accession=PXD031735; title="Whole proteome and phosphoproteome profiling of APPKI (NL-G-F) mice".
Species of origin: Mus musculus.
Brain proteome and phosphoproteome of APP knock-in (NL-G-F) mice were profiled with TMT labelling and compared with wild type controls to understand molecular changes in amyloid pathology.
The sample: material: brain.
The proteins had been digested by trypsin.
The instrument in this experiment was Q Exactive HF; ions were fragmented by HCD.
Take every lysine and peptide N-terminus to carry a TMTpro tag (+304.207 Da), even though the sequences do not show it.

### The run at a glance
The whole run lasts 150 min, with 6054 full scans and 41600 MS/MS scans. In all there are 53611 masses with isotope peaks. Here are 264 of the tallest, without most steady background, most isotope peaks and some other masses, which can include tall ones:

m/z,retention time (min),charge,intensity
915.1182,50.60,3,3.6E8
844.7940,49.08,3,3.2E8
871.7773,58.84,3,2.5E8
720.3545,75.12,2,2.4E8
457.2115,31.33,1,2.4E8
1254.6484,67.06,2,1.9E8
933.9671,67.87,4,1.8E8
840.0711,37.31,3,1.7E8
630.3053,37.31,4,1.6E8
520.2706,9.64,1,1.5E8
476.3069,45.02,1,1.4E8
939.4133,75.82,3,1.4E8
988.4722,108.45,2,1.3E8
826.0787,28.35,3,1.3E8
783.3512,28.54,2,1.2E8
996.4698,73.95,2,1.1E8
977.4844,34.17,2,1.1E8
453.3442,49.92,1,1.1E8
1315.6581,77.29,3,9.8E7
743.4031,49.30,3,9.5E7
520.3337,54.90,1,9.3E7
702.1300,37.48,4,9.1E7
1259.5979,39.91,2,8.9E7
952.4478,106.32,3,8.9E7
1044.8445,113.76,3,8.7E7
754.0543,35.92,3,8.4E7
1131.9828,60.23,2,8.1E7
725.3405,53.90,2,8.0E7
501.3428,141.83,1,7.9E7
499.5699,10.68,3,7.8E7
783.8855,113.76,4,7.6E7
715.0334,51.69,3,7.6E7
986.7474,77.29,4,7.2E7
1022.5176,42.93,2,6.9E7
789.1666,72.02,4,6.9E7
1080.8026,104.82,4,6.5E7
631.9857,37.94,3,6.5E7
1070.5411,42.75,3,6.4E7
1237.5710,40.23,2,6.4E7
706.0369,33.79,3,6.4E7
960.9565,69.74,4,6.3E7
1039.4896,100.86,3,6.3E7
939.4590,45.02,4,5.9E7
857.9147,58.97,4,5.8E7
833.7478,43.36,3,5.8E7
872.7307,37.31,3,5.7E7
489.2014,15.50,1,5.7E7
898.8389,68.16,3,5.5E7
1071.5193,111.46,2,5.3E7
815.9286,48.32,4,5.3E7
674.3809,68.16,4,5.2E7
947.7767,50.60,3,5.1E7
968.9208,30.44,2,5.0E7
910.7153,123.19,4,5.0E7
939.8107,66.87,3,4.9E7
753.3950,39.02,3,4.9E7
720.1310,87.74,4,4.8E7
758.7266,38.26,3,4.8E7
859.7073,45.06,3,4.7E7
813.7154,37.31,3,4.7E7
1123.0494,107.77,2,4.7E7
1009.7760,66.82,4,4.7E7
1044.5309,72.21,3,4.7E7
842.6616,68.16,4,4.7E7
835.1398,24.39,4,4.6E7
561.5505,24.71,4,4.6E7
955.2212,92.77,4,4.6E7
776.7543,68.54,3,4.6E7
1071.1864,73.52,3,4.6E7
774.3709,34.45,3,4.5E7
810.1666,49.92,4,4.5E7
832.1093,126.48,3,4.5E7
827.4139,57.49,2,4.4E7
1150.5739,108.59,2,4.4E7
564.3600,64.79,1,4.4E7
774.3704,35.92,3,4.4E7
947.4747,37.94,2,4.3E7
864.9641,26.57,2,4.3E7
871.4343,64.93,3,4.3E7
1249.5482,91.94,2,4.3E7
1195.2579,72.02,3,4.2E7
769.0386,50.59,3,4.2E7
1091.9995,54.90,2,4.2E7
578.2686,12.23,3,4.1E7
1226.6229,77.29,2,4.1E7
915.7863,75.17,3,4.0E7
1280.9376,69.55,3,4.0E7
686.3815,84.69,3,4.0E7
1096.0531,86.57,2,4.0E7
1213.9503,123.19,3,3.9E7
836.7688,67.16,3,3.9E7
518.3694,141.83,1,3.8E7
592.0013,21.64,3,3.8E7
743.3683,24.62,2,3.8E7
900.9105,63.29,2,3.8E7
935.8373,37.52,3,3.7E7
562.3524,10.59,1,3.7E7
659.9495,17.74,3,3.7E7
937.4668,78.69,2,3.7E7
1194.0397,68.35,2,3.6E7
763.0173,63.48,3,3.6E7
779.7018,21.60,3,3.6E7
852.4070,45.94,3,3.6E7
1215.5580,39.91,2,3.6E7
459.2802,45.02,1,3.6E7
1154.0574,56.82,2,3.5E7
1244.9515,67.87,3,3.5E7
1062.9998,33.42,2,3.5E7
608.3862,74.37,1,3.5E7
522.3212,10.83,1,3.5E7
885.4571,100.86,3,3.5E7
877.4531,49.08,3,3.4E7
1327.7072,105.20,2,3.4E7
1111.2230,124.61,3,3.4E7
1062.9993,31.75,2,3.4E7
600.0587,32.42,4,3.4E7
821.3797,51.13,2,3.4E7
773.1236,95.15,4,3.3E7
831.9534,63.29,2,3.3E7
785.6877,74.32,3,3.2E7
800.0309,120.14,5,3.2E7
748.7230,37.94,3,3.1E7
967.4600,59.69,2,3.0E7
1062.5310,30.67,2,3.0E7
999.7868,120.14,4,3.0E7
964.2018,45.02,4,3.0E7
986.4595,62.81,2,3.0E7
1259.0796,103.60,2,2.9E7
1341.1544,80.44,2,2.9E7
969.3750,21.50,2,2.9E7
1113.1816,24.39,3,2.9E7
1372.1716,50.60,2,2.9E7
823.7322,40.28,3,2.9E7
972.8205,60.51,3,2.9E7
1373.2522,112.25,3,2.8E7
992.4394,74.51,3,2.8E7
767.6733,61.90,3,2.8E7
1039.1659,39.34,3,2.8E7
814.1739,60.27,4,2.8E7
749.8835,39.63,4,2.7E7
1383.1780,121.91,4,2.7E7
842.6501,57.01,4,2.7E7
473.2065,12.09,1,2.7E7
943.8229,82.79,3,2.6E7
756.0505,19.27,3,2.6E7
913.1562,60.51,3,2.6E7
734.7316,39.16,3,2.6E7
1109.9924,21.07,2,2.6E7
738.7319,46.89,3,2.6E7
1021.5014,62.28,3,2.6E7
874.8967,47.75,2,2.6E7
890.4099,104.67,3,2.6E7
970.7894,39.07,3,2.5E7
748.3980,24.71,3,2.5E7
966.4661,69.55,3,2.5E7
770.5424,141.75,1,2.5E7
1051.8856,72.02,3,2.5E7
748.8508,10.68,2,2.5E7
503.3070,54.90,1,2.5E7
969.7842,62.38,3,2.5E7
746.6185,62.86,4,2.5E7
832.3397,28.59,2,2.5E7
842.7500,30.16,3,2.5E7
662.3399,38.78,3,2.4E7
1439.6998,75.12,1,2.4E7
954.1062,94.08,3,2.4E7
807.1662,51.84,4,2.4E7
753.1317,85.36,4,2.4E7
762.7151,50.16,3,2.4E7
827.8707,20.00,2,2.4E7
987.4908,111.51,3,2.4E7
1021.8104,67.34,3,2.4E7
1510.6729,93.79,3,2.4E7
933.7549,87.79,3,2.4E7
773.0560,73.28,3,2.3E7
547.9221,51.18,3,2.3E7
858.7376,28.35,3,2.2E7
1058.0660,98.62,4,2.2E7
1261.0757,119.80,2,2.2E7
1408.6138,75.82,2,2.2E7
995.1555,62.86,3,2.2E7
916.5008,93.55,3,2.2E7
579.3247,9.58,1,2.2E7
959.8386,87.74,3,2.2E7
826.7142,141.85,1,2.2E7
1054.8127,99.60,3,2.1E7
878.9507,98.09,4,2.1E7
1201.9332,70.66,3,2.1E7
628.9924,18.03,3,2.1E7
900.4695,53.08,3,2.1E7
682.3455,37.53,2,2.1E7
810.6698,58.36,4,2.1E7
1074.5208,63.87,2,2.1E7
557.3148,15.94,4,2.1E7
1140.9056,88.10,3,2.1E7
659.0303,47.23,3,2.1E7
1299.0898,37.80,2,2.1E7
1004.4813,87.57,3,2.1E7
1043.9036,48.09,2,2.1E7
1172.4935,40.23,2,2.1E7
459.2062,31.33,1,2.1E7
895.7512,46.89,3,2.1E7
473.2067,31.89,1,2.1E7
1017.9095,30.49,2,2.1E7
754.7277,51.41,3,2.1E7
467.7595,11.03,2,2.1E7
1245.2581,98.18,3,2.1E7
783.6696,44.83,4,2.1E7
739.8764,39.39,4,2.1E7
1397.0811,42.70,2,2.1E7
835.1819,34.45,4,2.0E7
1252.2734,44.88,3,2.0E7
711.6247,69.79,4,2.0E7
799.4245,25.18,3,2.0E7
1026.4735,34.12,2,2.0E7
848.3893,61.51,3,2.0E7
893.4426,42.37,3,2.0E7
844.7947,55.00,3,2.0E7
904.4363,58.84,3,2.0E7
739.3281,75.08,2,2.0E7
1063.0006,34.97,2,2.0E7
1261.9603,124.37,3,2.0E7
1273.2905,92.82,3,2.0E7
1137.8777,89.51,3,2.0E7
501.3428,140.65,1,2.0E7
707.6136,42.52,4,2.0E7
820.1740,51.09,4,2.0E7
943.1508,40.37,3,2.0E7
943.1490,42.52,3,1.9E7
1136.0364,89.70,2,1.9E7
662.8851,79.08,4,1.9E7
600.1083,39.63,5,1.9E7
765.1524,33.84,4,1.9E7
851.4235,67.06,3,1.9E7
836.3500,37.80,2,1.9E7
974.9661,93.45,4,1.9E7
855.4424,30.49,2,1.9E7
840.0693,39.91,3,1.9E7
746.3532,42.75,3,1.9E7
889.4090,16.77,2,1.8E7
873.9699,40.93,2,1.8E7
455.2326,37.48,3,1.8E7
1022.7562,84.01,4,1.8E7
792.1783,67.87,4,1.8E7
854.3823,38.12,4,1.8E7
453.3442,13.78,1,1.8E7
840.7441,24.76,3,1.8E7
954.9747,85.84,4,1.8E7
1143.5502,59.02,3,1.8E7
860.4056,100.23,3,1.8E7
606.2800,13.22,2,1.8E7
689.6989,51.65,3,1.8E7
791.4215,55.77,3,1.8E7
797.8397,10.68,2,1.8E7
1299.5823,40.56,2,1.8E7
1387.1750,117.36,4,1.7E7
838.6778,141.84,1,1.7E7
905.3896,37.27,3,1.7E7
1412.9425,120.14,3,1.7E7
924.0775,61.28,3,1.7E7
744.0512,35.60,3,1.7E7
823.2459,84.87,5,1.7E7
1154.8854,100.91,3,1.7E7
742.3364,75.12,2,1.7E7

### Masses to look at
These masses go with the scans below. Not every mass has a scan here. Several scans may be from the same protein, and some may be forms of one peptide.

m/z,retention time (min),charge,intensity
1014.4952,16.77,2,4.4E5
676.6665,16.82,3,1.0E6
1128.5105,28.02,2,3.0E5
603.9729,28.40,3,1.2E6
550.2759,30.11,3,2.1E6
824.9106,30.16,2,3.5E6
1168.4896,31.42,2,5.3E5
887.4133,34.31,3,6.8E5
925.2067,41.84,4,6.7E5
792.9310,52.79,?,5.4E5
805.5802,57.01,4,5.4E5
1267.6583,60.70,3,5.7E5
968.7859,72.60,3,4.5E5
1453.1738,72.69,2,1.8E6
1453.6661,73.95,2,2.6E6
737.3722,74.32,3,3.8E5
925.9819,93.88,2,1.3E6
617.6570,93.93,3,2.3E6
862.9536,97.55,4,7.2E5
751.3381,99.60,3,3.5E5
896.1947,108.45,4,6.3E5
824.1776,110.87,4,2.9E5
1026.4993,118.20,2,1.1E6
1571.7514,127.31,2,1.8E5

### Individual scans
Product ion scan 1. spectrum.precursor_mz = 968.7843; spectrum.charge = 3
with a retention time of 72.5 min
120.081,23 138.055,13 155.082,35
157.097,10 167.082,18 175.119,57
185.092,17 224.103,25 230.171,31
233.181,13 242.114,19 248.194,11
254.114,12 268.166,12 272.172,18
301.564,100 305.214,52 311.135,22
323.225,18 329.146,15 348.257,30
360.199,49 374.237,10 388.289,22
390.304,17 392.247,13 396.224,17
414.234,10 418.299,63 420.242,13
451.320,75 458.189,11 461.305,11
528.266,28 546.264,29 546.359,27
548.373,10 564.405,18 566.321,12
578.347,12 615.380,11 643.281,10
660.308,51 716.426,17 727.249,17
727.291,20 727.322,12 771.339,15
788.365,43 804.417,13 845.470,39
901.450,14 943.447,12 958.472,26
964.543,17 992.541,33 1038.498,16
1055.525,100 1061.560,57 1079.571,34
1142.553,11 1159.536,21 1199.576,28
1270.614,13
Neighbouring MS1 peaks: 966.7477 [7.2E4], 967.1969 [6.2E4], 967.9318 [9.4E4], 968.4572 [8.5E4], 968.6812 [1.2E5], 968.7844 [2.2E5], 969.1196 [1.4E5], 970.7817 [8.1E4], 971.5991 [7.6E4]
Peak identities: 120.081: immonium F, 155.082: internal-PG, 157.097: internal-SP-CO, 167.082: internal-SP-H2O, 175.119: y1, 185.092: internal-SP, 224.103: internal-PSG-H2O, 242.114: internal-PSG, 268.166: internal-PGL, 305.214: tag ion, 329.146: internal-SPSG, 360.199: y3, 390.304: a1, 396.224: internal-PGLQ, 418.299: b1, 458.189: internal-PSGSE, 528.266: y10++, 546.264: y5, 546.359: b2, 615.380: b3-H3PO4, 643.281: y6-NH3, 660.308: y6, 716.426: b4-H3PO4, 771.339: y7-NH3, 788.365: y7, 845.470: b5-H3PO4, 901.450: y8, 943.447: b5, 958.472: y9, 992.541: b6-H3PO4, 1038.498: y10-NH3, 1055.525: y10, 1079.571: b7-H3PO4, 1142.553: y11, 1159.536: b7-H2O, 1199.576: y12, 1270.614: y13
Proposed peptides:
1. LQS[Phospho]TEFSPSGSEAGSPGLQNGEGQR, favoured
2. LQST[Phospho]EFSPSGSEAGSPGLQNGEGQR, outside chance
Localization is not certain.

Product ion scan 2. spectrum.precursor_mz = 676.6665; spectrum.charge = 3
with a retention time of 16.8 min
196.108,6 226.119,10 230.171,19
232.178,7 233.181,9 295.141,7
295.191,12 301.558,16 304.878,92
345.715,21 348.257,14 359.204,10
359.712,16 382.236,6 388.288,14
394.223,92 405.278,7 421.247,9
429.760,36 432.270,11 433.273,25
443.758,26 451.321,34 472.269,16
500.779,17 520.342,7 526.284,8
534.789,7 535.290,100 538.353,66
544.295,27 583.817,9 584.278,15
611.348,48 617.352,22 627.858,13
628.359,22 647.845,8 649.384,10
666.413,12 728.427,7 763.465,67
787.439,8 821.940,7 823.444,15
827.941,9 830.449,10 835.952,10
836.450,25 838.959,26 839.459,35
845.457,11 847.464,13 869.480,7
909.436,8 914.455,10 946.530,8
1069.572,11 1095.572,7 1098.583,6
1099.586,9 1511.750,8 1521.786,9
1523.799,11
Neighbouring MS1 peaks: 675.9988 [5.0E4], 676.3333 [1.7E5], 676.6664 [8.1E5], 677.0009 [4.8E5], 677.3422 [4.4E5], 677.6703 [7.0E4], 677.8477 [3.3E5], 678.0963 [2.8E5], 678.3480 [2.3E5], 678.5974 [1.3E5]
Peak identities: 295.191: b2++, 359.712: b3++, 382.236: y4++, 394.223: b4-H3PO4++, 405.278: a1, 433.273: b1, 443.758: b5-H3PO4++, 451.321: y1, 472.269: b6-H3PO4++, 500.779: b7-H3PO4++, 520.342: y2-H2O, 538.353: y2, 584.278: b8-H3PO4++, 649.384: y3-NH3, 666.413: y3, 763.465: y4, 787.439: b4-H3PO4, 946.530: y7-H3PO4
Proposed peptides:
1. QRES[Phospho]VGGS[Phospho]PQSK, secure

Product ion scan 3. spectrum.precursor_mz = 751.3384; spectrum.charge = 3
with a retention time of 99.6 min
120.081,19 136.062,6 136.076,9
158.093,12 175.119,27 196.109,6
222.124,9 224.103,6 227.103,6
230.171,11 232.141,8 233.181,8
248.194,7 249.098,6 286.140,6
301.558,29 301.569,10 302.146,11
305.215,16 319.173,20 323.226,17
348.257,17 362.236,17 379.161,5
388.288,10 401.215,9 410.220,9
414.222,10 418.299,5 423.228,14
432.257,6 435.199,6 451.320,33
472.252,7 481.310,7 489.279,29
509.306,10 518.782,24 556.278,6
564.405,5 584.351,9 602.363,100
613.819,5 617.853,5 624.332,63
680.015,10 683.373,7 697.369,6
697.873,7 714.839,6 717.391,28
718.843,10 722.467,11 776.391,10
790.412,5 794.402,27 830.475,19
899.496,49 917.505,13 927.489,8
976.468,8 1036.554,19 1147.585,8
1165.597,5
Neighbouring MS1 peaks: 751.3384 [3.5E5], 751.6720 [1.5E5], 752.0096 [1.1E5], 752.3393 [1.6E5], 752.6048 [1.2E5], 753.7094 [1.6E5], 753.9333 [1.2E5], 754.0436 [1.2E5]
Peak identities: 120.081: immonium F, 158.093: y1-NH3, 175.119: y1, 227.103: internal-PE, 232.141: y2, 286.140: internal-DLG, 302.146: y3-NH3, 305.215: tag ion, 319.173: y3, 362.236: b1, 432.257: y4, 472.252: y5-NH3, 481.310: a2, 489.279: y5, 509.306: b2, 518.782: y10-H3PO4++, 584.351: y6-H2O, 602.363: y6, 624.332: b3, 717.391: y7, 794.402: b5-H3PO4, 830.475: y8, 899.496: y9-H3PO4, 1036.554: y10-H3PO4, 1165.597: y11-H3PO4
Proposed peptides:
1. GFDTS[Phospho]PEHS[Phospho]LDLGISGR, probable
2. GFDT[Phospho]SPEHS[Phospho]LDLGISGR, outside chance
Localization is not certain.

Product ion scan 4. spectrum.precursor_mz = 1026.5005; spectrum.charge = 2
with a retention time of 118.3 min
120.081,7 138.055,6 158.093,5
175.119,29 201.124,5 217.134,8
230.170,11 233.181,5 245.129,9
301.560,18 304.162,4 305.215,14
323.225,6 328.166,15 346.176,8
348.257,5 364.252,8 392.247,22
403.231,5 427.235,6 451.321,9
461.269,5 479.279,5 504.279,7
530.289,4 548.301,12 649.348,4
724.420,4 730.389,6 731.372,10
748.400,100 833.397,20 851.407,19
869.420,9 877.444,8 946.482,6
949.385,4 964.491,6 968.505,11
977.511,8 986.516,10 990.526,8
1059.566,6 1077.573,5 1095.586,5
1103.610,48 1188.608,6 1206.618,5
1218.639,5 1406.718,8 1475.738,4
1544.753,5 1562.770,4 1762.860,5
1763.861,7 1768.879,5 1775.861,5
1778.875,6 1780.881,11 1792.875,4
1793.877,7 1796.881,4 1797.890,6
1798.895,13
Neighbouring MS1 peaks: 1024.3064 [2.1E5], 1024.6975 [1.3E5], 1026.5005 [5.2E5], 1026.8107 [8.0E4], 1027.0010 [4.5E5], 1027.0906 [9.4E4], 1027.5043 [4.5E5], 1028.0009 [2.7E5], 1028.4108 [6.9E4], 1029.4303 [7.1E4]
Peak identities: 120.081: immonium F, 158.093: y1-NH3, 175.119: y1, 201.124: internal-TV, 217.134: internal-PF-CO, 245.129: internal-PF, 304.162: y2, 305.215: tag ion, 328.166: internal-PFT-H2O, 346.176: internal-PFT, 364.252: a1, 392.247: b1, 403.231: y3, 461.269: b2-H2O, 479.279: b2, 504.279: y4, 548.301: b3-H3PO4, 649.348: b4-H3PO4, 730.389: y6-H2O, 731.372: y6-NH3, 748.400: y6, 851.407: b6-H3PO4, 877.444: y7, 949.385: b6, 964.491: b7-H3PO4, 977.511: precursor-H3PO4++, 990.526: y8, 1077.573: b8-H3PO4, 1103.610: y9, 1206.618: b9-H3PO4, 1218.639: y10, 1406.718: y12, 1475.738: y13-H3PO4, 1562.770: y14-H3PO4
Proposed peptides:
1. SSS[Phospho]TSDILEPFTVER, probable

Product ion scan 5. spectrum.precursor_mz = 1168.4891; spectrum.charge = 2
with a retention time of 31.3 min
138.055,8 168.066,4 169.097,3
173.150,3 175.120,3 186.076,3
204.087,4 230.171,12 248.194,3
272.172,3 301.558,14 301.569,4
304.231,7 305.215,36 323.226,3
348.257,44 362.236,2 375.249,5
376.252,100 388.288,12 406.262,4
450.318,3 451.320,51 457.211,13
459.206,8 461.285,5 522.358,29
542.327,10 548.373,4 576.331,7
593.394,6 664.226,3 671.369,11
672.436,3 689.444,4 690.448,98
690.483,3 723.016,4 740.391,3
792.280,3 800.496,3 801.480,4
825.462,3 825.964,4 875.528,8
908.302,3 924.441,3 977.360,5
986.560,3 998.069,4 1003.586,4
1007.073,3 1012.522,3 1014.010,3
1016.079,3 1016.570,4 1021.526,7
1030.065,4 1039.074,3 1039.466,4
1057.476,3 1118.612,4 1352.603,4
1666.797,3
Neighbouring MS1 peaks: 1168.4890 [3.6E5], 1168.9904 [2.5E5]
Peak identities: 169.097: internal-PA, 305.215: tag ion, 348.257: a1, 376.252: b1, 451.320: y1, 522.358: y2, 542.327: b3-H3PO4, 593.394: y3, 671.369: b4-H3PO4, 672.436: y4-H2O, 690.448: y4, 801.480: y5-NH3, 875.528: y6, 986.560: y7-NH3, 1003.586: y7, 1118.612: y8
Proposed peptides:
1. APS[Phospho]ES[Phospho]S[Phospho]DDQGQPAAK, secure

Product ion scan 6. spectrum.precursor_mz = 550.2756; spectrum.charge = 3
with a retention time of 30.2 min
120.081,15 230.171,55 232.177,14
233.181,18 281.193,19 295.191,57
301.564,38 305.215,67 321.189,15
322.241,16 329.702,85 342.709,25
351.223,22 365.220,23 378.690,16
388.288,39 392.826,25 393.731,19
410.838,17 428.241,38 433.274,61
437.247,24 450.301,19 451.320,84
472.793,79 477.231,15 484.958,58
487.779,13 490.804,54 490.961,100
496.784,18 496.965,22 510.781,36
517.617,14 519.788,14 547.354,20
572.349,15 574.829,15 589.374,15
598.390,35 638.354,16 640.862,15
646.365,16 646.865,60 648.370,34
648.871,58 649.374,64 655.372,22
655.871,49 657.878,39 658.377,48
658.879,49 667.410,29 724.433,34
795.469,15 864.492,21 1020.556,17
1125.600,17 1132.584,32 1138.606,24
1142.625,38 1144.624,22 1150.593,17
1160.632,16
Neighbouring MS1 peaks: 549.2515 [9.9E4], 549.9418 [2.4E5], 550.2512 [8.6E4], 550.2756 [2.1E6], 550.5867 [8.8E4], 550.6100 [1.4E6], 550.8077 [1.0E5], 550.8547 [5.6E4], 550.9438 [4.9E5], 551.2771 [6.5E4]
Peak identities: 120.081: immonium F, 295.191: b2++, 305.215: tag ion, 329.702: b3-H3PO4++, 365.220: b4-H3PO4++, 378.690: b3++, 393.731: b5-H3PO4++, 433.274: b1, 451.320: y1, 477.231: b6-H3PO4++, 517.617: precursor-H3PO4+++, 572.349: b2-NH3, 589.374: b2, 598.390: y2, 667.410: y3-H3PO4, 724.433: y4-H3PO4, 795.469: y5-H3PO4
Proposed peptides:
1. QRS[Phospho]AGS[Phospho]FK, probable

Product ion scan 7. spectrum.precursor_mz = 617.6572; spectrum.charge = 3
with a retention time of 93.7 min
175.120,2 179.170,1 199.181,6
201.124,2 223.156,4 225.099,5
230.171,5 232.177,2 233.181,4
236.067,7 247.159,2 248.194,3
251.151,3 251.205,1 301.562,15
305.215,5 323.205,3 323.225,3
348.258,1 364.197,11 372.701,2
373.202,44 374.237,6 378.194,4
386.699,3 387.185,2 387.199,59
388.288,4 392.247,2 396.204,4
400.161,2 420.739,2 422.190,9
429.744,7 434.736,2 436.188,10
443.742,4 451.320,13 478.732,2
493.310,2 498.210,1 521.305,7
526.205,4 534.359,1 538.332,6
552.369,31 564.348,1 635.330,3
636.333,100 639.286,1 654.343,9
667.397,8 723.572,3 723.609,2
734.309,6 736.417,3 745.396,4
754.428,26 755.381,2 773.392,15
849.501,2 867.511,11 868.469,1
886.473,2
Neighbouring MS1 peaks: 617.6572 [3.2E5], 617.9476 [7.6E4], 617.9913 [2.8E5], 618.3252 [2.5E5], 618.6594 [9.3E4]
Peak identities: 201.124: internal-IS, 223.156: internal-HL-CO, 251.151: internal-HL, 305.215: tag ion, 387.199: b4-H3PO4++, 400.161: internal-FDH, 436.188: b4++, 443.742: b5-H3PO4++, 451.320: y1, 521.305: b2-H3PO4, 534.359: y2-H2O, 552.369: y2, 636.333: b3-H3PO4, 667.397: y3, 734.309: b3, 736.417: y4-H2O, 754.428: y4, 773.392: b4-H3PO4, 849.501: y5-H2O, 867.511: y5, 886.473: b5-H3PO4
Proposed peptides:
1. S[Phospho]FDHLISDTK, secure

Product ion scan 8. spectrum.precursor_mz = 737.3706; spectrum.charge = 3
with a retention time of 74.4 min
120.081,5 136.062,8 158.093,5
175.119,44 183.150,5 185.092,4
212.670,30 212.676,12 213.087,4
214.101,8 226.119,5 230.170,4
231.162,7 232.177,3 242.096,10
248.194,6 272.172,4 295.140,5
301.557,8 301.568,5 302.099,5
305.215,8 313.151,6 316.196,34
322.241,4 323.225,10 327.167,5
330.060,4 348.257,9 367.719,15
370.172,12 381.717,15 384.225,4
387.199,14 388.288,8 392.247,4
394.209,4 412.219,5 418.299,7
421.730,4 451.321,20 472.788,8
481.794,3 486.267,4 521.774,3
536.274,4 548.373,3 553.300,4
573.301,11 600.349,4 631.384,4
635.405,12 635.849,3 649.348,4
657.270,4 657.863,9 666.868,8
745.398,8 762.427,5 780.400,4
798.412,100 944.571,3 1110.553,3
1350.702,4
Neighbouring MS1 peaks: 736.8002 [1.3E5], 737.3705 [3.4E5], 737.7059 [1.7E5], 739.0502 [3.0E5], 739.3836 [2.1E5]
Peak identities: 158.093: y1-NH3, 175.119: y1, 185.092: internal-DP-CO, 213.087: internal-DP, 226.119: internal-PQ, 231.162: b1++, 295.140: internal-PQS-H2O, 305.215: tag ion, 313.151: internal-PQS, 316.196: b3-H3PO4++, 370.172: y3-NH3, 381.717: b4-H3PO4++, 387.199: y3, 412.219: internal-PQSV, 486.267: y4, 553.300: internal-PLLND, 573.301: y5, 600.349: b8-H3PO4++, 631.384: b3-H3PO4, 657.863: b9-H3PO4++, 762.427: b4-H3PO4, 780.400: y7-H2O, 798.412: y7, 1350.702: y12
Proposed peptides:
1. RTS[Phospho]MPLLNDPQSVPDR, favoured
2. RT[Phospho]SMPLLNDPQSVPDR, outside chance
Localization is not certain.

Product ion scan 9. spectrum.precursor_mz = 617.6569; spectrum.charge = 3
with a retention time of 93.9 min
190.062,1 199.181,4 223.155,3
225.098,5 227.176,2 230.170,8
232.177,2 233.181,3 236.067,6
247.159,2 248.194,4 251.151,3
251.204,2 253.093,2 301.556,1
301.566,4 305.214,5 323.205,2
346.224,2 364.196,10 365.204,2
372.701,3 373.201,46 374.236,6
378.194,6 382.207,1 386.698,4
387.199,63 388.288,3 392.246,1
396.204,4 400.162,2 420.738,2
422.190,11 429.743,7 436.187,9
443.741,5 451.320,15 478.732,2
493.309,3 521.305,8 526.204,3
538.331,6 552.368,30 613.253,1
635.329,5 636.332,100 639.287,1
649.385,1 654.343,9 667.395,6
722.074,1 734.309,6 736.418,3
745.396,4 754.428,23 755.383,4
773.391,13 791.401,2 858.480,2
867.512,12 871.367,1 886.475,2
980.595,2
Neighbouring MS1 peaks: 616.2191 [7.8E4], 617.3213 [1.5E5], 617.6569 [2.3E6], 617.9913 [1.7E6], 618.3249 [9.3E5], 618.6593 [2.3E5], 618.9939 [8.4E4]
Same precursor as scan 7 and at about the same time. The peaks in common include that scan's b3, b4++, y1, y2, y3, y4 and y5.
Peak identities: 199.181: internal-LI-CO, 223.155: internal-HL-CO, 225.098: internal-DH-CO, 227.176: internal-LI, 251.151: internal-HL, 253.093: internal-DH, 305.214: tag ion, 387.199: b4-H3PO4++, 400.162: internal-FDH, 436.187: b4++, 443.741: b5-H3PO4++, 451.320: y1, 521.305: b2-H3PO4, 552.368: y2, 636.332: b3-H3PO4, 649.385: y3-H2O, 667.395: y3, 734.309: b3, 736.418: y4-H2O, 754.428: y4, 773.391: b4-H3PO4, 867.512: y5, 871.367: b4, 886.475: b5-H3PO4, 980.595: y6
Proposed peptides:
1. S[Phospho]FDHLISDTK, secure

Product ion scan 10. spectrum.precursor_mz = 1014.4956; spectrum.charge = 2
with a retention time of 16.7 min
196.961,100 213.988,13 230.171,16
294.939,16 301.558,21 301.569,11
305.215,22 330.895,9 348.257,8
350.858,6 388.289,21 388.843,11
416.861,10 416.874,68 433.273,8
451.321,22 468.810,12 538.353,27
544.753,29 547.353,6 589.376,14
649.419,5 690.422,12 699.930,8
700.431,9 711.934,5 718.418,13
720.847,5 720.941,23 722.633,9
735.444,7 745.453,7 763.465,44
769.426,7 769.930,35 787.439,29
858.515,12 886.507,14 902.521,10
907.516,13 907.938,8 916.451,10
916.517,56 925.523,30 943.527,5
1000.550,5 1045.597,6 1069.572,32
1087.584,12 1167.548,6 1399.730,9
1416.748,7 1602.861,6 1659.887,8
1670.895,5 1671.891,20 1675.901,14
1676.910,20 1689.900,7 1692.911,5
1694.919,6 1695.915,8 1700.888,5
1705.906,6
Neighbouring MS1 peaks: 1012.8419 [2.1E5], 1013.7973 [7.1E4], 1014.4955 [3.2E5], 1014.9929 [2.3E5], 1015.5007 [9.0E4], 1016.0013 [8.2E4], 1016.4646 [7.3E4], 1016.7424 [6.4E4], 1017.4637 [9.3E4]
The same neutral mass as scan 2, at another charge and at about the same time. The peaks in common include scan 2's b1, y1, y2 and y4.
Peak identities: 305.215: tag ion, 433.273: b1, 451.321: y1, 538.353: y2, 589.376: b2, 690.422: a3, 718.418: b3, 745.453: y4-H2O, 763.465: y4, 787.439: b4-H3PO4, 886.507: b5-H3PO4, 943.527: b6-H3PO4, 1000.550: b7-H3PO4, 1045.597: y8-H3PO4, 1167.548: b8-H3PO4
Proposed peptides:
1. QRES[Phospho]VGGS[Phospho]PQSK, secure

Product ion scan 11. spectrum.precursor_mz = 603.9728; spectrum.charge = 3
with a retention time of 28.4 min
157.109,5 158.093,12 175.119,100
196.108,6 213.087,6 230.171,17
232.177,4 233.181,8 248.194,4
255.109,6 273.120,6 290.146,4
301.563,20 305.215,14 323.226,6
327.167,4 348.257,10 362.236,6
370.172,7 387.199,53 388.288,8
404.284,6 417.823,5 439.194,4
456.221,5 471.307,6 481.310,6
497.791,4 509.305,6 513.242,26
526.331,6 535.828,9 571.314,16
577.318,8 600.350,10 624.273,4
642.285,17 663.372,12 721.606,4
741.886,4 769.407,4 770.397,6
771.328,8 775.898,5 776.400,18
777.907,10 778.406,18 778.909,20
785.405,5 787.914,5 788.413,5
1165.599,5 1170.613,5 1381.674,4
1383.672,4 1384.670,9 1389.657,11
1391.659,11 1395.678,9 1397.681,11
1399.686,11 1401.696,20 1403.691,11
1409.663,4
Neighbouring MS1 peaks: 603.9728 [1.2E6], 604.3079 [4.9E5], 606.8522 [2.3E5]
Peak identities: 157.109: y1-H2O, 158.093: y1-NH3, 175.119: y1, 213.087: internal-PD, 273.120: y2-NH3, 290.146: y2, 305.215: tag ion, 362.236: b1, 370.172: y3-NH3, 387.199: y3, 456.221: y4-H3PO4, 471.307: b3++, 481.310: a2, 509.305: b2, 513.242: y5-H3PO4, 535.828: b4++, 571.314: precursor-H3PO4+++, 600.350: b5++, 642.285: y6-H3PO4, 663.372: b7-H3PO4++, 769.407: b9-H3PO4++, 771.328: y7-H3PO4
Proposed peptides:
1. GFKEEGS[Phospho]PDR, secure

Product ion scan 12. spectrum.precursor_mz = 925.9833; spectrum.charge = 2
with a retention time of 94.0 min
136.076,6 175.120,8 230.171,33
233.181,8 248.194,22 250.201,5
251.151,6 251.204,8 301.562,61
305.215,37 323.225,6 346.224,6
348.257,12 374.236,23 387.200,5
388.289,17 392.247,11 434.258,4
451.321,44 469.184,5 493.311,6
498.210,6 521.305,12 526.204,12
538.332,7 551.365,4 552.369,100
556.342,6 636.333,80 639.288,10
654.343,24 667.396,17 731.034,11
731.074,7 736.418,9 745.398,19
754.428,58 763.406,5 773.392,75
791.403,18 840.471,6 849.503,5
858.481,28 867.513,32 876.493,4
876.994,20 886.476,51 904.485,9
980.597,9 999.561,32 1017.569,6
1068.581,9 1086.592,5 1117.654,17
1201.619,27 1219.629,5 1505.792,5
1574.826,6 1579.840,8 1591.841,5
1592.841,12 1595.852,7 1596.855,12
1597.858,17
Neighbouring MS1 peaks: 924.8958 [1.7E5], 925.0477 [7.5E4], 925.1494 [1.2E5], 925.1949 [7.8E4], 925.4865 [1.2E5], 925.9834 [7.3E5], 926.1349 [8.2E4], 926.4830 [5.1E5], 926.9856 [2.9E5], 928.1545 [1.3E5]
Same neutral mass as scan 7, in a different charge state and at about the same time. The peaks in common include that scan's y1, y2, y3, y4 and y5.
Peak identities: 251.151: internal-HL, 305.215: tag ion, 434.258: y5++, 451.321: y1, 521.305: b2-H3PO4, 552.369: y2, 636.333: b3-H3PO4, 667.396: y3, 736.418: y4-H2O, 754.428: y4, 773.392: b4-H3PO4, 849.503: y5-H2O, 867.513: y5, 876.994: precursor-H3PO4++, 886.476: b5-H3PO4, 980.597: y6, 999.561: b6-H3PO4, 1086.592: b7-H3PO4, 1117.654: y7, 1201.619: b8-H3PO4
Proposed peptides:
1. S[Phospho]FDHLISDTK, secure

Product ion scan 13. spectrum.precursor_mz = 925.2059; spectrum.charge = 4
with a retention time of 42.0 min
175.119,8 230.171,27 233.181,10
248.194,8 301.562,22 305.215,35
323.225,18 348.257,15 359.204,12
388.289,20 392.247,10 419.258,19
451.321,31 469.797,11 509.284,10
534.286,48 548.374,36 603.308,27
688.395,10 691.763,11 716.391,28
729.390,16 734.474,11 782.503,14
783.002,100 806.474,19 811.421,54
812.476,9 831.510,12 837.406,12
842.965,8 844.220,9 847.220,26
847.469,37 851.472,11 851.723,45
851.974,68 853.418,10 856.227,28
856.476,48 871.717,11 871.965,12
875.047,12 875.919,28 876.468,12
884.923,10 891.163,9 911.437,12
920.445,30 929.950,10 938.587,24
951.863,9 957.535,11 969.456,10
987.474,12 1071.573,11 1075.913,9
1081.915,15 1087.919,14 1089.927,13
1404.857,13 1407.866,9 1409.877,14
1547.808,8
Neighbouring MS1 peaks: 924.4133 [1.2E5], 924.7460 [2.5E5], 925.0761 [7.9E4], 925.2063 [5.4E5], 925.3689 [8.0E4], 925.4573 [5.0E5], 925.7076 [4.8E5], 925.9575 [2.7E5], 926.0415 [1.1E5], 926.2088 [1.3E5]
Peak identities: 305.215: tag ion, 419.258: b1, 451.321: y1, 469.797: y5++, 534.286: b2, 548.374: y2, 603.308: b3-H3PO4, 716.391: b4-H3PO4, 734.474: y7++, 783.002: y8++, 812.476: y16+++, 875.047: y10++, 938.587: y5
Proposed peptides:
1. NDS[Phospho]LS[Phospho]S[Phospho]DQSESVRPSPPKPHRPK, outside chance
2. NDS[Phospho]LSS[Phospho]DQSES[Phospho]VRPSPPKPHRPK, outside chance
3. NDS[Phospho]LSS[Phospho]DQS[Phospho]ESVRPSPPKPHRPK, outside chance
4. NDS[Phospho]LS[Phospho]SDQS[Phospho]ESVRPSPPKPHRPK, outside chance
Localization is not certain.

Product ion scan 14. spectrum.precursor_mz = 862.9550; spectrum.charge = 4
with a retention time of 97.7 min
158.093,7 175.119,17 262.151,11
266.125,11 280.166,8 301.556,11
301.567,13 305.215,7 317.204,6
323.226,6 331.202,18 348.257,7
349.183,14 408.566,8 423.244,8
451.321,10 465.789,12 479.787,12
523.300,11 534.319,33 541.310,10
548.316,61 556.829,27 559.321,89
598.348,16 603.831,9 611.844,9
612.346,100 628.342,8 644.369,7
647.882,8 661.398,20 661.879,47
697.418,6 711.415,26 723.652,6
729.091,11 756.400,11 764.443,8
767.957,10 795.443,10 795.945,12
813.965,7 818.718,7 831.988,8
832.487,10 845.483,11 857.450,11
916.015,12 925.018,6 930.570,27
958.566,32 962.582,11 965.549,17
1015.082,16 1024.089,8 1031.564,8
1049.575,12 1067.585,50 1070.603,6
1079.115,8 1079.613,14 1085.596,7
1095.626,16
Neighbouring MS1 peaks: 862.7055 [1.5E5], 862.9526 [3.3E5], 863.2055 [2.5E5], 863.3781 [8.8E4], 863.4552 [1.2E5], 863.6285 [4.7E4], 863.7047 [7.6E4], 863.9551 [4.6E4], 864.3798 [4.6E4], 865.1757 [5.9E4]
Peak identities: 158.093: y1-NH3, 175.119: y1, 262.151: y2, 266.125: internal-HQ, 280.166: y5++, 305.215: tag ion, 331.202: b3++, 349.183: y3, 408.566: b8+++, 423.244: b5++, 479.787: b6++, 541.310: y5-H2O, 548.316: b7++, 559.321: y5, 603.831: b8-NH3++, 612.346: b8++, 628.342: y6-H3PO4, 644.369: b3-NH3, 661.398: b3, 661.879: b9++, 711.415: b10++, 756.400: y7-H3PO4, 767.957: b11++, 831.988: b12++, 832.487: b12++ 13C, 845.483: b5, 857.450: y8-H3PO4, 930.570: a6, 958.566: b6, 1067.585: y10-H3PO4, 1095.626: b7
Proposed peptides:
1. RAEPSLHQVVLQPSRLS[Phospho]PLTQS[Phospho]PLSSR isolated at M+1, favoured
2. RAEPSLHQVVLQPS[Phospho]RLSPLTQS[Phospho]PLSSR isolated at M+1, outside chance
Localization is not certain.

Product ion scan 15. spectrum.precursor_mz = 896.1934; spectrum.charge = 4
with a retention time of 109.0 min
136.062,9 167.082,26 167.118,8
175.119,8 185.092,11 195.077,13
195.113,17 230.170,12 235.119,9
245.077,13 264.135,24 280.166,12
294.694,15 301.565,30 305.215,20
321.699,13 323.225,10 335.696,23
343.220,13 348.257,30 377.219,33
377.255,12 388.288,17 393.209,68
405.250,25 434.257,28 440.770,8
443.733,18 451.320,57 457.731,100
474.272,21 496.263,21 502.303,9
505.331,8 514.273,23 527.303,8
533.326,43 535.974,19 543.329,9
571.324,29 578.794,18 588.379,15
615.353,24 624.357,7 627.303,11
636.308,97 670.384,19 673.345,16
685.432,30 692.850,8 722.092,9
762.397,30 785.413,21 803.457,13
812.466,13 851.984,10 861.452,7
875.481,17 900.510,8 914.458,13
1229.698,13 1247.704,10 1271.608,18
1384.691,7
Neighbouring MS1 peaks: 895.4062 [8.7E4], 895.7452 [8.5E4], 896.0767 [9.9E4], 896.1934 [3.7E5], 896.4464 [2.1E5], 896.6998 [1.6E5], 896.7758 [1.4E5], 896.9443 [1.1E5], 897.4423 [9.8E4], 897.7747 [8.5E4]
Peak identities: 167.082: internal-PS-H2O, 167.118: internal-PP-CO, 185.092: internal-PS, 195.113: internal-PP, 235.119: internal-PH, 245.077: internal-DE, 294.694: y2++, 305.215: tag ion, 335.696: b3++, 343.220: y3++, 393.209: b4++, 405.250: internal-PPPL, 434.257: b1, 451.320: y1, 457.731: b5++, 502.303: internal-PPPPL, 505.331: a2, 514.273: b6++, 527.303: y7-H3PO4++, 533.326: b2, 578.794: b7++, 588.379: y2, 624.357: y9-H3PO4++, 627.303: b8-H2O++, 636.308: b8++, 670.384: b3, 673.345: y9++, 685.432: y3, 692.850: b9++, 785.413: b4, 861.452: y13-H3PO4++, 914.458: b5, 1247.704: y9-H3PO4, 1271.608: b8, 1384.691: b9
Proposed peptides:
1. EVHDELEDLPSPPPPLS[Phospho]PPPTTS[Phospho]PHK, uncertain
2. EVHDELEDLPSPPPPLS[Phospho]PPPT[Phospho]TSPHK, outside chance
3. EVHDELEDLPSPPPPLS[Phospho]PPPTT[Phospho]SPHK, outside chance
Localization is not certain.

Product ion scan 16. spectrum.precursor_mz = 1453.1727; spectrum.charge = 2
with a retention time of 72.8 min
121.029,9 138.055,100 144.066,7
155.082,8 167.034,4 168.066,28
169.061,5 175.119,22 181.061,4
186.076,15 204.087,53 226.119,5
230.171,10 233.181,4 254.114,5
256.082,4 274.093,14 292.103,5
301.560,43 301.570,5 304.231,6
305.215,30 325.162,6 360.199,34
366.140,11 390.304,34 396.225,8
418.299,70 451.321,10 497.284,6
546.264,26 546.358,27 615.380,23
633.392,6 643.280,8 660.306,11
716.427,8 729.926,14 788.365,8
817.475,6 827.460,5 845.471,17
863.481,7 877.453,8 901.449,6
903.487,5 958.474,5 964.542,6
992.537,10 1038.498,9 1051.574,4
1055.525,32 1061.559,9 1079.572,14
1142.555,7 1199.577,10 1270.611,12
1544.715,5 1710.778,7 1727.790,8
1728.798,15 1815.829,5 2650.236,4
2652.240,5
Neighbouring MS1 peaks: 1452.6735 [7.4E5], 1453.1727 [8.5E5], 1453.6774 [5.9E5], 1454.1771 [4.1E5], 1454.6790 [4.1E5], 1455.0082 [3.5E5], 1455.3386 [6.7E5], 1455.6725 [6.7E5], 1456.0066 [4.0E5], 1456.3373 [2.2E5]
Peak identities: 155.082: internal-PG, 175.119: y1, 305.215: tag ion, 360.199: y3, 390.304: a1, 396.225: internal-PGLQ, 418.299: b1, 546.264: y5, 546.358: b2, 615.380: b3-H2O, 633.392: b3, 643.280: y6-NH3, 660.306: y6, 716.427: b4-H2O, 788.365: y7, 845.471: b5-H2O, 863.481: b5, 901.449: y8, 958.474: y9, 992.537: b6-H2O, 1038.498: y10-NH3, 1055.525: y10, 1079.572: b7-H3PO4, 1142.555: y11, 1199.577: y12, 1270.611: y13, 1710.778: y18-NH3, 1727.790: y18, 1728.798: y18 13C
Proposed peptides:
1. LQSTEFS[Phospho]PSGSEAGSPGLQNGEGQR isolated at M+1, favoured
2. LQST[Phospho]EFSPSGSEAGSPGLQNGEGQR isolated at M+1, outside chance
3. LQS[Phospho]TEFSPSGSEAGSPGLQNGEGQR isolated at M+1, outside chance
Localization is not certain.

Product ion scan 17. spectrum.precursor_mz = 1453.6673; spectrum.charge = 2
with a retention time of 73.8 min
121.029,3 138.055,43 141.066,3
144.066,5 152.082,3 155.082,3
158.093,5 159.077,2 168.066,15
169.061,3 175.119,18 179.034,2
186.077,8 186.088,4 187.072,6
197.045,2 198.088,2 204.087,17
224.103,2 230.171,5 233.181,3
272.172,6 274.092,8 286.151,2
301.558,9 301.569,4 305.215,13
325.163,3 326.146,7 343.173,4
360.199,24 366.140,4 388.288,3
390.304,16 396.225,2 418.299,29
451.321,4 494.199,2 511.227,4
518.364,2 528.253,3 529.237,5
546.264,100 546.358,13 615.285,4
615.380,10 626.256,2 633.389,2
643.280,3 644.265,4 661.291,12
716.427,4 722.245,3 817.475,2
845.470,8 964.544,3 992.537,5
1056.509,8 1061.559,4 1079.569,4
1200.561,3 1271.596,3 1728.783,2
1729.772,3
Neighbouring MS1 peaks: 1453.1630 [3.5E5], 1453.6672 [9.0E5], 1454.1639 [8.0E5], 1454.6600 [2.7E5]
Peak identities: 155.082: internal-PG, 158.093: y1-NH3, 159.077: internal-GE-CO, 169.061: internal-GE-H2O, 175.119: y1, 186.088: internal-GQ, 187.072: internal-GE, 286.151: y2-NH3, 305.215: tag ion, 343.173: y3-NH3, 360.199: y3, 390.304: a1, 396.225: internal-PGLQ, 418.299: b1, 518.364: a2, 528.253: y5-H2O, 529.237: y5-NH3, 546.264: y5, 546.358: b2, 615.380: b3-H2O, 633.389: b3, 643.280: y6-H2O, 644.265: y6-NH3, 661.291: y6, 716.427: b4-H2O, 845.470: b5-H2O, 992.537: b6-H2O, 1056.509: y10, 1079.569: b7-H2O, 1200.561: y12, 1271.596: y13
Proposed peptides:
1. LQSTEFSPS[Phospho]GSEAGSPGLQN[Deamidated]GEGQR isolated at M+1, probable

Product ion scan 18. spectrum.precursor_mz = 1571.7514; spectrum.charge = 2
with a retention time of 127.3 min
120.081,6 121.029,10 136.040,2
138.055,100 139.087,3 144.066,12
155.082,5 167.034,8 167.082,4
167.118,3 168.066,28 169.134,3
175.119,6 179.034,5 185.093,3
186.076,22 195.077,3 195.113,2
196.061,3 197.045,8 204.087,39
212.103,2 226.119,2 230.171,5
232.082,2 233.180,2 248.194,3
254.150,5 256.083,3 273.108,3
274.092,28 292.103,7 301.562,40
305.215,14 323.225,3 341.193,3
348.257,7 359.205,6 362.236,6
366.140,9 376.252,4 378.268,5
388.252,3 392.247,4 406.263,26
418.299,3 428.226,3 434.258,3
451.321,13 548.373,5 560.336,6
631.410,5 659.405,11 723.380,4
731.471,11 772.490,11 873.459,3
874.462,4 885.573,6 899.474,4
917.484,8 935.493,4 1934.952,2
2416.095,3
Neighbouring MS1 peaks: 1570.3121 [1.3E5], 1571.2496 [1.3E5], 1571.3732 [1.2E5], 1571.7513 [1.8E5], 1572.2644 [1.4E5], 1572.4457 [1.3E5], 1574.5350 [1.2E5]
Peak identities: 120.081: immonium F, 175.119: y1, 305.215: tag ion, 341.193: y3-H2O, 359.205: y3, 378.268: a1, 406.263: b1, 428.226: y4-H3PO4, 560.336: b3, 631.410: a4, 659.405: b4, 723.380: y7-H3PO4, 772.490: b5, 885.573: b6, 917.484: y9-H3PO4
Proposed peptides:
1. TPGVLLPGVGGPSAFGM[Oxidation]TS[Phospho]PPPPTS[Phospho]PSR isolated at M+1, uncertain
2. TPGVLLPGVGGPS[Phospho]AFGM[Oxidation]TSPPPPTS[Phospho]PSR isolated at M+1, outside chance
3. TPGVLLPGVGGPSAFGM[Oxidation]T[Phospho]SPPPPTS[Phospho]PSR isolated at M+1, outside chance
Localization is not certain.

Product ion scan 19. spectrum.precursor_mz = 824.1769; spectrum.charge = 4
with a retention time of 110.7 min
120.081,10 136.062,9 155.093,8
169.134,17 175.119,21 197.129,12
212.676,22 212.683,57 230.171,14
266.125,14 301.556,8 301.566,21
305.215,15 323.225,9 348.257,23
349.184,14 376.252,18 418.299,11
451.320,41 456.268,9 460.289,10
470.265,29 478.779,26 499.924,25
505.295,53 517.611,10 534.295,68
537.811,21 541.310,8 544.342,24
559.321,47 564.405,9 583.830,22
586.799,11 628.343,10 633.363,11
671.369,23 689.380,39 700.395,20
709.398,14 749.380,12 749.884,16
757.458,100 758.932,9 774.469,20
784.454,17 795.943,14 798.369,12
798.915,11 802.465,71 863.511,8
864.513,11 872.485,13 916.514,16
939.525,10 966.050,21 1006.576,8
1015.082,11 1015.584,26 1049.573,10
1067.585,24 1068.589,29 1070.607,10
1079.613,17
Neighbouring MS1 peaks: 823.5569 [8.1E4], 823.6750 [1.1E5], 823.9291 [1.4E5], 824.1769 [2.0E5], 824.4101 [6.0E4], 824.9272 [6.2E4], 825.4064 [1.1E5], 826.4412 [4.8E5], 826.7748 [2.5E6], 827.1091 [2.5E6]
Peak identities: 175.119: y1, 305.215: tag ion, 348.257: a1, 349.184: y3, 376.252: b1, 470.265: b6++, 505.295: b2, 534.295: b7++, 541.310: y5-H2O, 559.321: y5, 583.830: b8++, 628.343: y6-H3PO4, 633.363: b9++, 671.369: b4-H2O, 689.380: b4, 774.469: a5, 784.454: b5-H2O, 802.465: b5, 939.525: b6, 1015.082: b16-H3PO4++, 1015.584: b16-H3PO4++ 13C, 1049.573: b7-H2O, 1067.585: b7, 1068.589: b7 13C
Proposed peptides:
1. AEPSLHQVVLQPSRLS[Phospho]PLTQS[Phospho]PLSSR isolated at M+2, favoured
2. AEPSLHQVVLQPS[Phospho]RLSPLTQS[Phospho]PLSSR isolated at M+2, outside chance
Localization is not certain.

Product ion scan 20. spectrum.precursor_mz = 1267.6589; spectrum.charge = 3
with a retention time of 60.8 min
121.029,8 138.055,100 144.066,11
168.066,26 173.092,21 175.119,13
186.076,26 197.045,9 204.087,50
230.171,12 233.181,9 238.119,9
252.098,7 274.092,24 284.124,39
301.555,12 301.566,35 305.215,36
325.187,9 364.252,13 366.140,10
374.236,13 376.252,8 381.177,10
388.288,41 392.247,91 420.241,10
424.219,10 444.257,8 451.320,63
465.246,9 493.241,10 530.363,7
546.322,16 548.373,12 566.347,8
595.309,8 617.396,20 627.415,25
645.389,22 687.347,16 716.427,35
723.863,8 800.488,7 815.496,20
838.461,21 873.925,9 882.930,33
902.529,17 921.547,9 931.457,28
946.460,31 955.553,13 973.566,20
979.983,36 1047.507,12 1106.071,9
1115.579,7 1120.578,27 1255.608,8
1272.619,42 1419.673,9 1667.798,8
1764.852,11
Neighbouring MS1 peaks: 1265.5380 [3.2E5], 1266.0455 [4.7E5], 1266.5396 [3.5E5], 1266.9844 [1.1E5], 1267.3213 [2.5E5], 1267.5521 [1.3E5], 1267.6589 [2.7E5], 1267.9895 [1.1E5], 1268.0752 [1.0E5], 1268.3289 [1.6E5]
Peak identities: 305.215: tag ion, 325.187: internal-PGVA, 364.252: a1, 392.247: b1, 451.320: y1, 546.322: b3, 566.347: y2, 617.396: a4, 627.415: internal-PPK, 645.389: b4, 716.427: b5, 800.488: b11++, 815.496: b6, 838.461: y5, 902.529: b7, 955.553: b8-H2O, 973.566: b8, 1255.608: y9
Proposed peptides:
1. SPGVAVSAPPKPQS[Phospho]PAQNAASSQDGSQDK isolated at M+2, favoured

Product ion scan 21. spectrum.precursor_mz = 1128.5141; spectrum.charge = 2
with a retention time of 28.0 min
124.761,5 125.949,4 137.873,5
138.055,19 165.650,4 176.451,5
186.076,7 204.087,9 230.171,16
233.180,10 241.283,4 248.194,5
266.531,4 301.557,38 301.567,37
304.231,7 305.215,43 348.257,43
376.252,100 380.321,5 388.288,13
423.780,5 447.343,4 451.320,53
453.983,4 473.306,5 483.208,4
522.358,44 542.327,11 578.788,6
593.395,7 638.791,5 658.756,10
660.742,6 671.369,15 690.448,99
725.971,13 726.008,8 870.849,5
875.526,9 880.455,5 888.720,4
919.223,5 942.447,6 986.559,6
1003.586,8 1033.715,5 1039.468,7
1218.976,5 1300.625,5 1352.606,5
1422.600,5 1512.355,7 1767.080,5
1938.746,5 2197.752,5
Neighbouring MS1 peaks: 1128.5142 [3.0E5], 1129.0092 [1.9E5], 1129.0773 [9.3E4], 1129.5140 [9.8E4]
Compared with scan 5, the neutral mass is about 79.95 Da lighter. Shared peaks include that scan's b1, y1, y2, y3, y4, y6 and y7.
Peak identities: 305.215: tag ion, 348.257: a1, 376.252: b1, 451.320: y1, 473.306: b2, 522.358: y2, 542.327: b3-H3PO4, 593.395: y3, 671.369: b4-H3PO4, 690.448: y4, 875.526: y6, 986.559: y7-NH3, 1003.586: y7
Proposed peptides:
1. APS[Phospho]ES[Phospho]SDDQGQPAAK, uncertain
2. APS[Phospho]ESS[Phospho]DDQGQPAAK, uncertain
3. APSES[Phospho]S[Phospho]DDQGQPAAK, outside chance
Localization is not certain.

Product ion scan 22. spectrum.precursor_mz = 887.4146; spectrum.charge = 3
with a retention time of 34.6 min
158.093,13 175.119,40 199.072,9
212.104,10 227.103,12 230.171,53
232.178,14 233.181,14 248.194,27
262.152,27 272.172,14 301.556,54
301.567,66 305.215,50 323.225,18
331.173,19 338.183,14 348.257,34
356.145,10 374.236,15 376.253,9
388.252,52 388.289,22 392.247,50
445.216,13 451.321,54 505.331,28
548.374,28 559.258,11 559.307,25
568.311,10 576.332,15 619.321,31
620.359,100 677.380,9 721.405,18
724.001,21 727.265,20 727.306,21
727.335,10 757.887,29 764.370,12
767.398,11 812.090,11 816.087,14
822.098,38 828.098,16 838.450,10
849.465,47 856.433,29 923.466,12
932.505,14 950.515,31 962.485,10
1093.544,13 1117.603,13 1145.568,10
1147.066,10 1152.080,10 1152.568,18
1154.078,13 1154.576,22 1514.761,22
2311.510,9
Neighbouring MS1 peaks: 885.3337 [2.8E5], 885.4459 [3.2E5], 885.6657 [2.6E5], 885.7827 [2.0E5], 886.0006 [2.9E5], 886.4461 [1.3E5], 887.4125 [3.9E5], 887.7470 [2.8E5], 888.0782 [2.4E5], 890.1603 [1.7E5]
Peak identities: 158.093: y1-NH3, 175.119: y1, 212.104: internal-PGG, 262.152: y2, 305.215: tag ion, 331.173: y3-H3PO4, 392.247: b1, 445.216: y4-H3PO4, 505.331: b2, 559.258: y5-H3PO4, 568.311: y8-H3PO4++, 620.359: b3, 721.405: b4, 849.465: b5, 932.505: b6-H3PO4
Proposed peptides:
1. SIDTQT[Phospho]PGGADKGSNNS[Phospho]SR, favoured
2. SIDTQTPGGADKGS[Phospho]NNS[Phospho]SR, outside chance
3. SIDTQT[Phospho]PGGADKGSNNSS[Phospho]R, outside chance
Localization is not certain.

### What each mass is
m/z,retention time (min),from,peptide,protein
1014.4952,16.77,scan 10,QRES[Phospho]VGGS[Phospho]PQSK,Dmtn
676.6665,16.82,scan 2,QRES[Phospho]VGGS[Phospho]PQSK,Dmtn
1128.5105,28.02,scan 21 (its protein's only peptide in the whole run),APS[Phospho]ES[Phospho]SDDQGQPAAK (site uncertain),Igsf9b (rests on one peptide)
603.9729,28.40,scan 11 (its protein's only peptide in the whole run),GFKEEGS[Phospho]PDR,Golga3 (rests on one peptide)
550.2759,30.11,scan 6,QRS[Phospho]AGS[Phospho]FK,Nf1
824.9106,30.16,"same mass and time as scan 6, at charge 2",QRS[Phospho]AGS[Phospho]FK,Nf1
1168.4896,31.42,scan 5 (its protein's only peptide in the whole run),APS[Phospho]ES[Phospho]S[Phospho]DDQGQPAAK,Igsf9b (rests on one peptide)
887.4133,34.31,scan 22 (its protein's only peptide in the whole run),SIDTQT[Phospho]PGGADKGSNNS[Phospho]SR (site uncertain),Fam117b (rests on one peptide)
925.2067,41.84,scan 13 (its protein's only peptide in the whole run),NDS[Phospho]LS[Phospho]S[Phospho]DQSESVRPSPPKPHRPK (only a guess),"Rims1, if the peptide is right (rests on one peptide)"
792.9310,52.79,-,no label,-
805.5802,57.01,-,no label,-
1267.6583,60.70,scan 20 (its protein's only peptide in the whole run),SPGVAVSAPPKPQS[Phospho]PAQNAASSQDGSQDK isolated at M+2 (uncertain),"Ep400, if the peptide is right (rests on one peptide)"
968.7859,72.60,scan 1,LQS[Phospho]TEFSPSGSEAGSPGLQNGEGQR (site uncertain),Dmtn
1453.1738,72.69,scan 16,LQSTEFS[Phospho]PSGSEAGSPGLQNGEGQR isolated at M+1 (site uncertain),Dmtn
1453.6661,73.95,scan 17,LQSTEFSPS[Phospho]GSEAGSPGLQN[Deamidated]GEGQR isolated at M+1,Dmtn
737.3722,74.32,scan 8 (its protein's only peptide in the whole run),RTS[Phospho]MPLLNDPQSVPDR (site uncertain),Dgki (rests on one peptide)
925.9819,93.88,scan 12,S[Phospho]FDHLISDTK,Nf1
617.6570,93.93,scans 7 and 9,S[Phospho]FDHLISDTK,Nf1
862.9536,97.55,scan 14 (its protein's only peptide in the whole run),RAEPSLHQVVLQPSRLS[Phospho]PLTQS[Phospho]PLSSR isolated at M+1 (site uncertain),Igsf9b (rests on one peptide)
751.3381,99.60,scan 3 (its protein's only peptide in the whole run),GFDTS[Phospho]PEHS[Phospho]LDLGISGR (site uncertain),Ep400 (rests on one peptide)
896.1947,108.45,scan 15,EVHDELEDLPSPPPPLS[Phospho]PPPTTS[Phospho]PHK (site uncertain),Gphn
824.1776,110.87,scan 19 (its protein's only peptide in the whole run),AEPSLHQVVLQPSRLS[Phospho]PLTQS[Phospho]PLSSR isolated at M+2 (site uncertain),Igsf9b (rests on one peptide)
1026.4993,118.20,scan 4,SSS[Phospho]TSDILEPFTVER,Ralgapa1
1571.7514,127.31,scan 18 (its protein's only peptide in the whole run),TPGVLLPGVGGPSAFGM[Oxidation]TS[Phospho]PPPPTS[Phospho]PSR isolated at M+1 (site uncertain),Ep400 (rests on one peptide)

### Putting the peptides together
- Scans 1, 2, 10, 16 and 17: 2 peptides of Dematin (Dmtn, Q9WV69). These scans cover residues 149-160 and 301-325 of its 405 residues.
- Scans 3 and 18: 2 peptides of E1A-binding protein p400 (Ep400, Q8CHI8). These scans cover residues 297-324 and 919-935 of its 3072 residues. Scan 20 may belong here too.
- Scans 5, 14, 19 and 21: 3 peptides of Protein turtle homolog B (Igsf9b, E9PZ19). These scans cover residues 792-806 and 1186-1212 of its 1328 residues.
- Scans 6, 7, 9 and 12: 2 peptides of Neurofibromin (Nf1, Q04690). These scans cover residues 2545-2554 and 2826-2833 of its 2841 residues.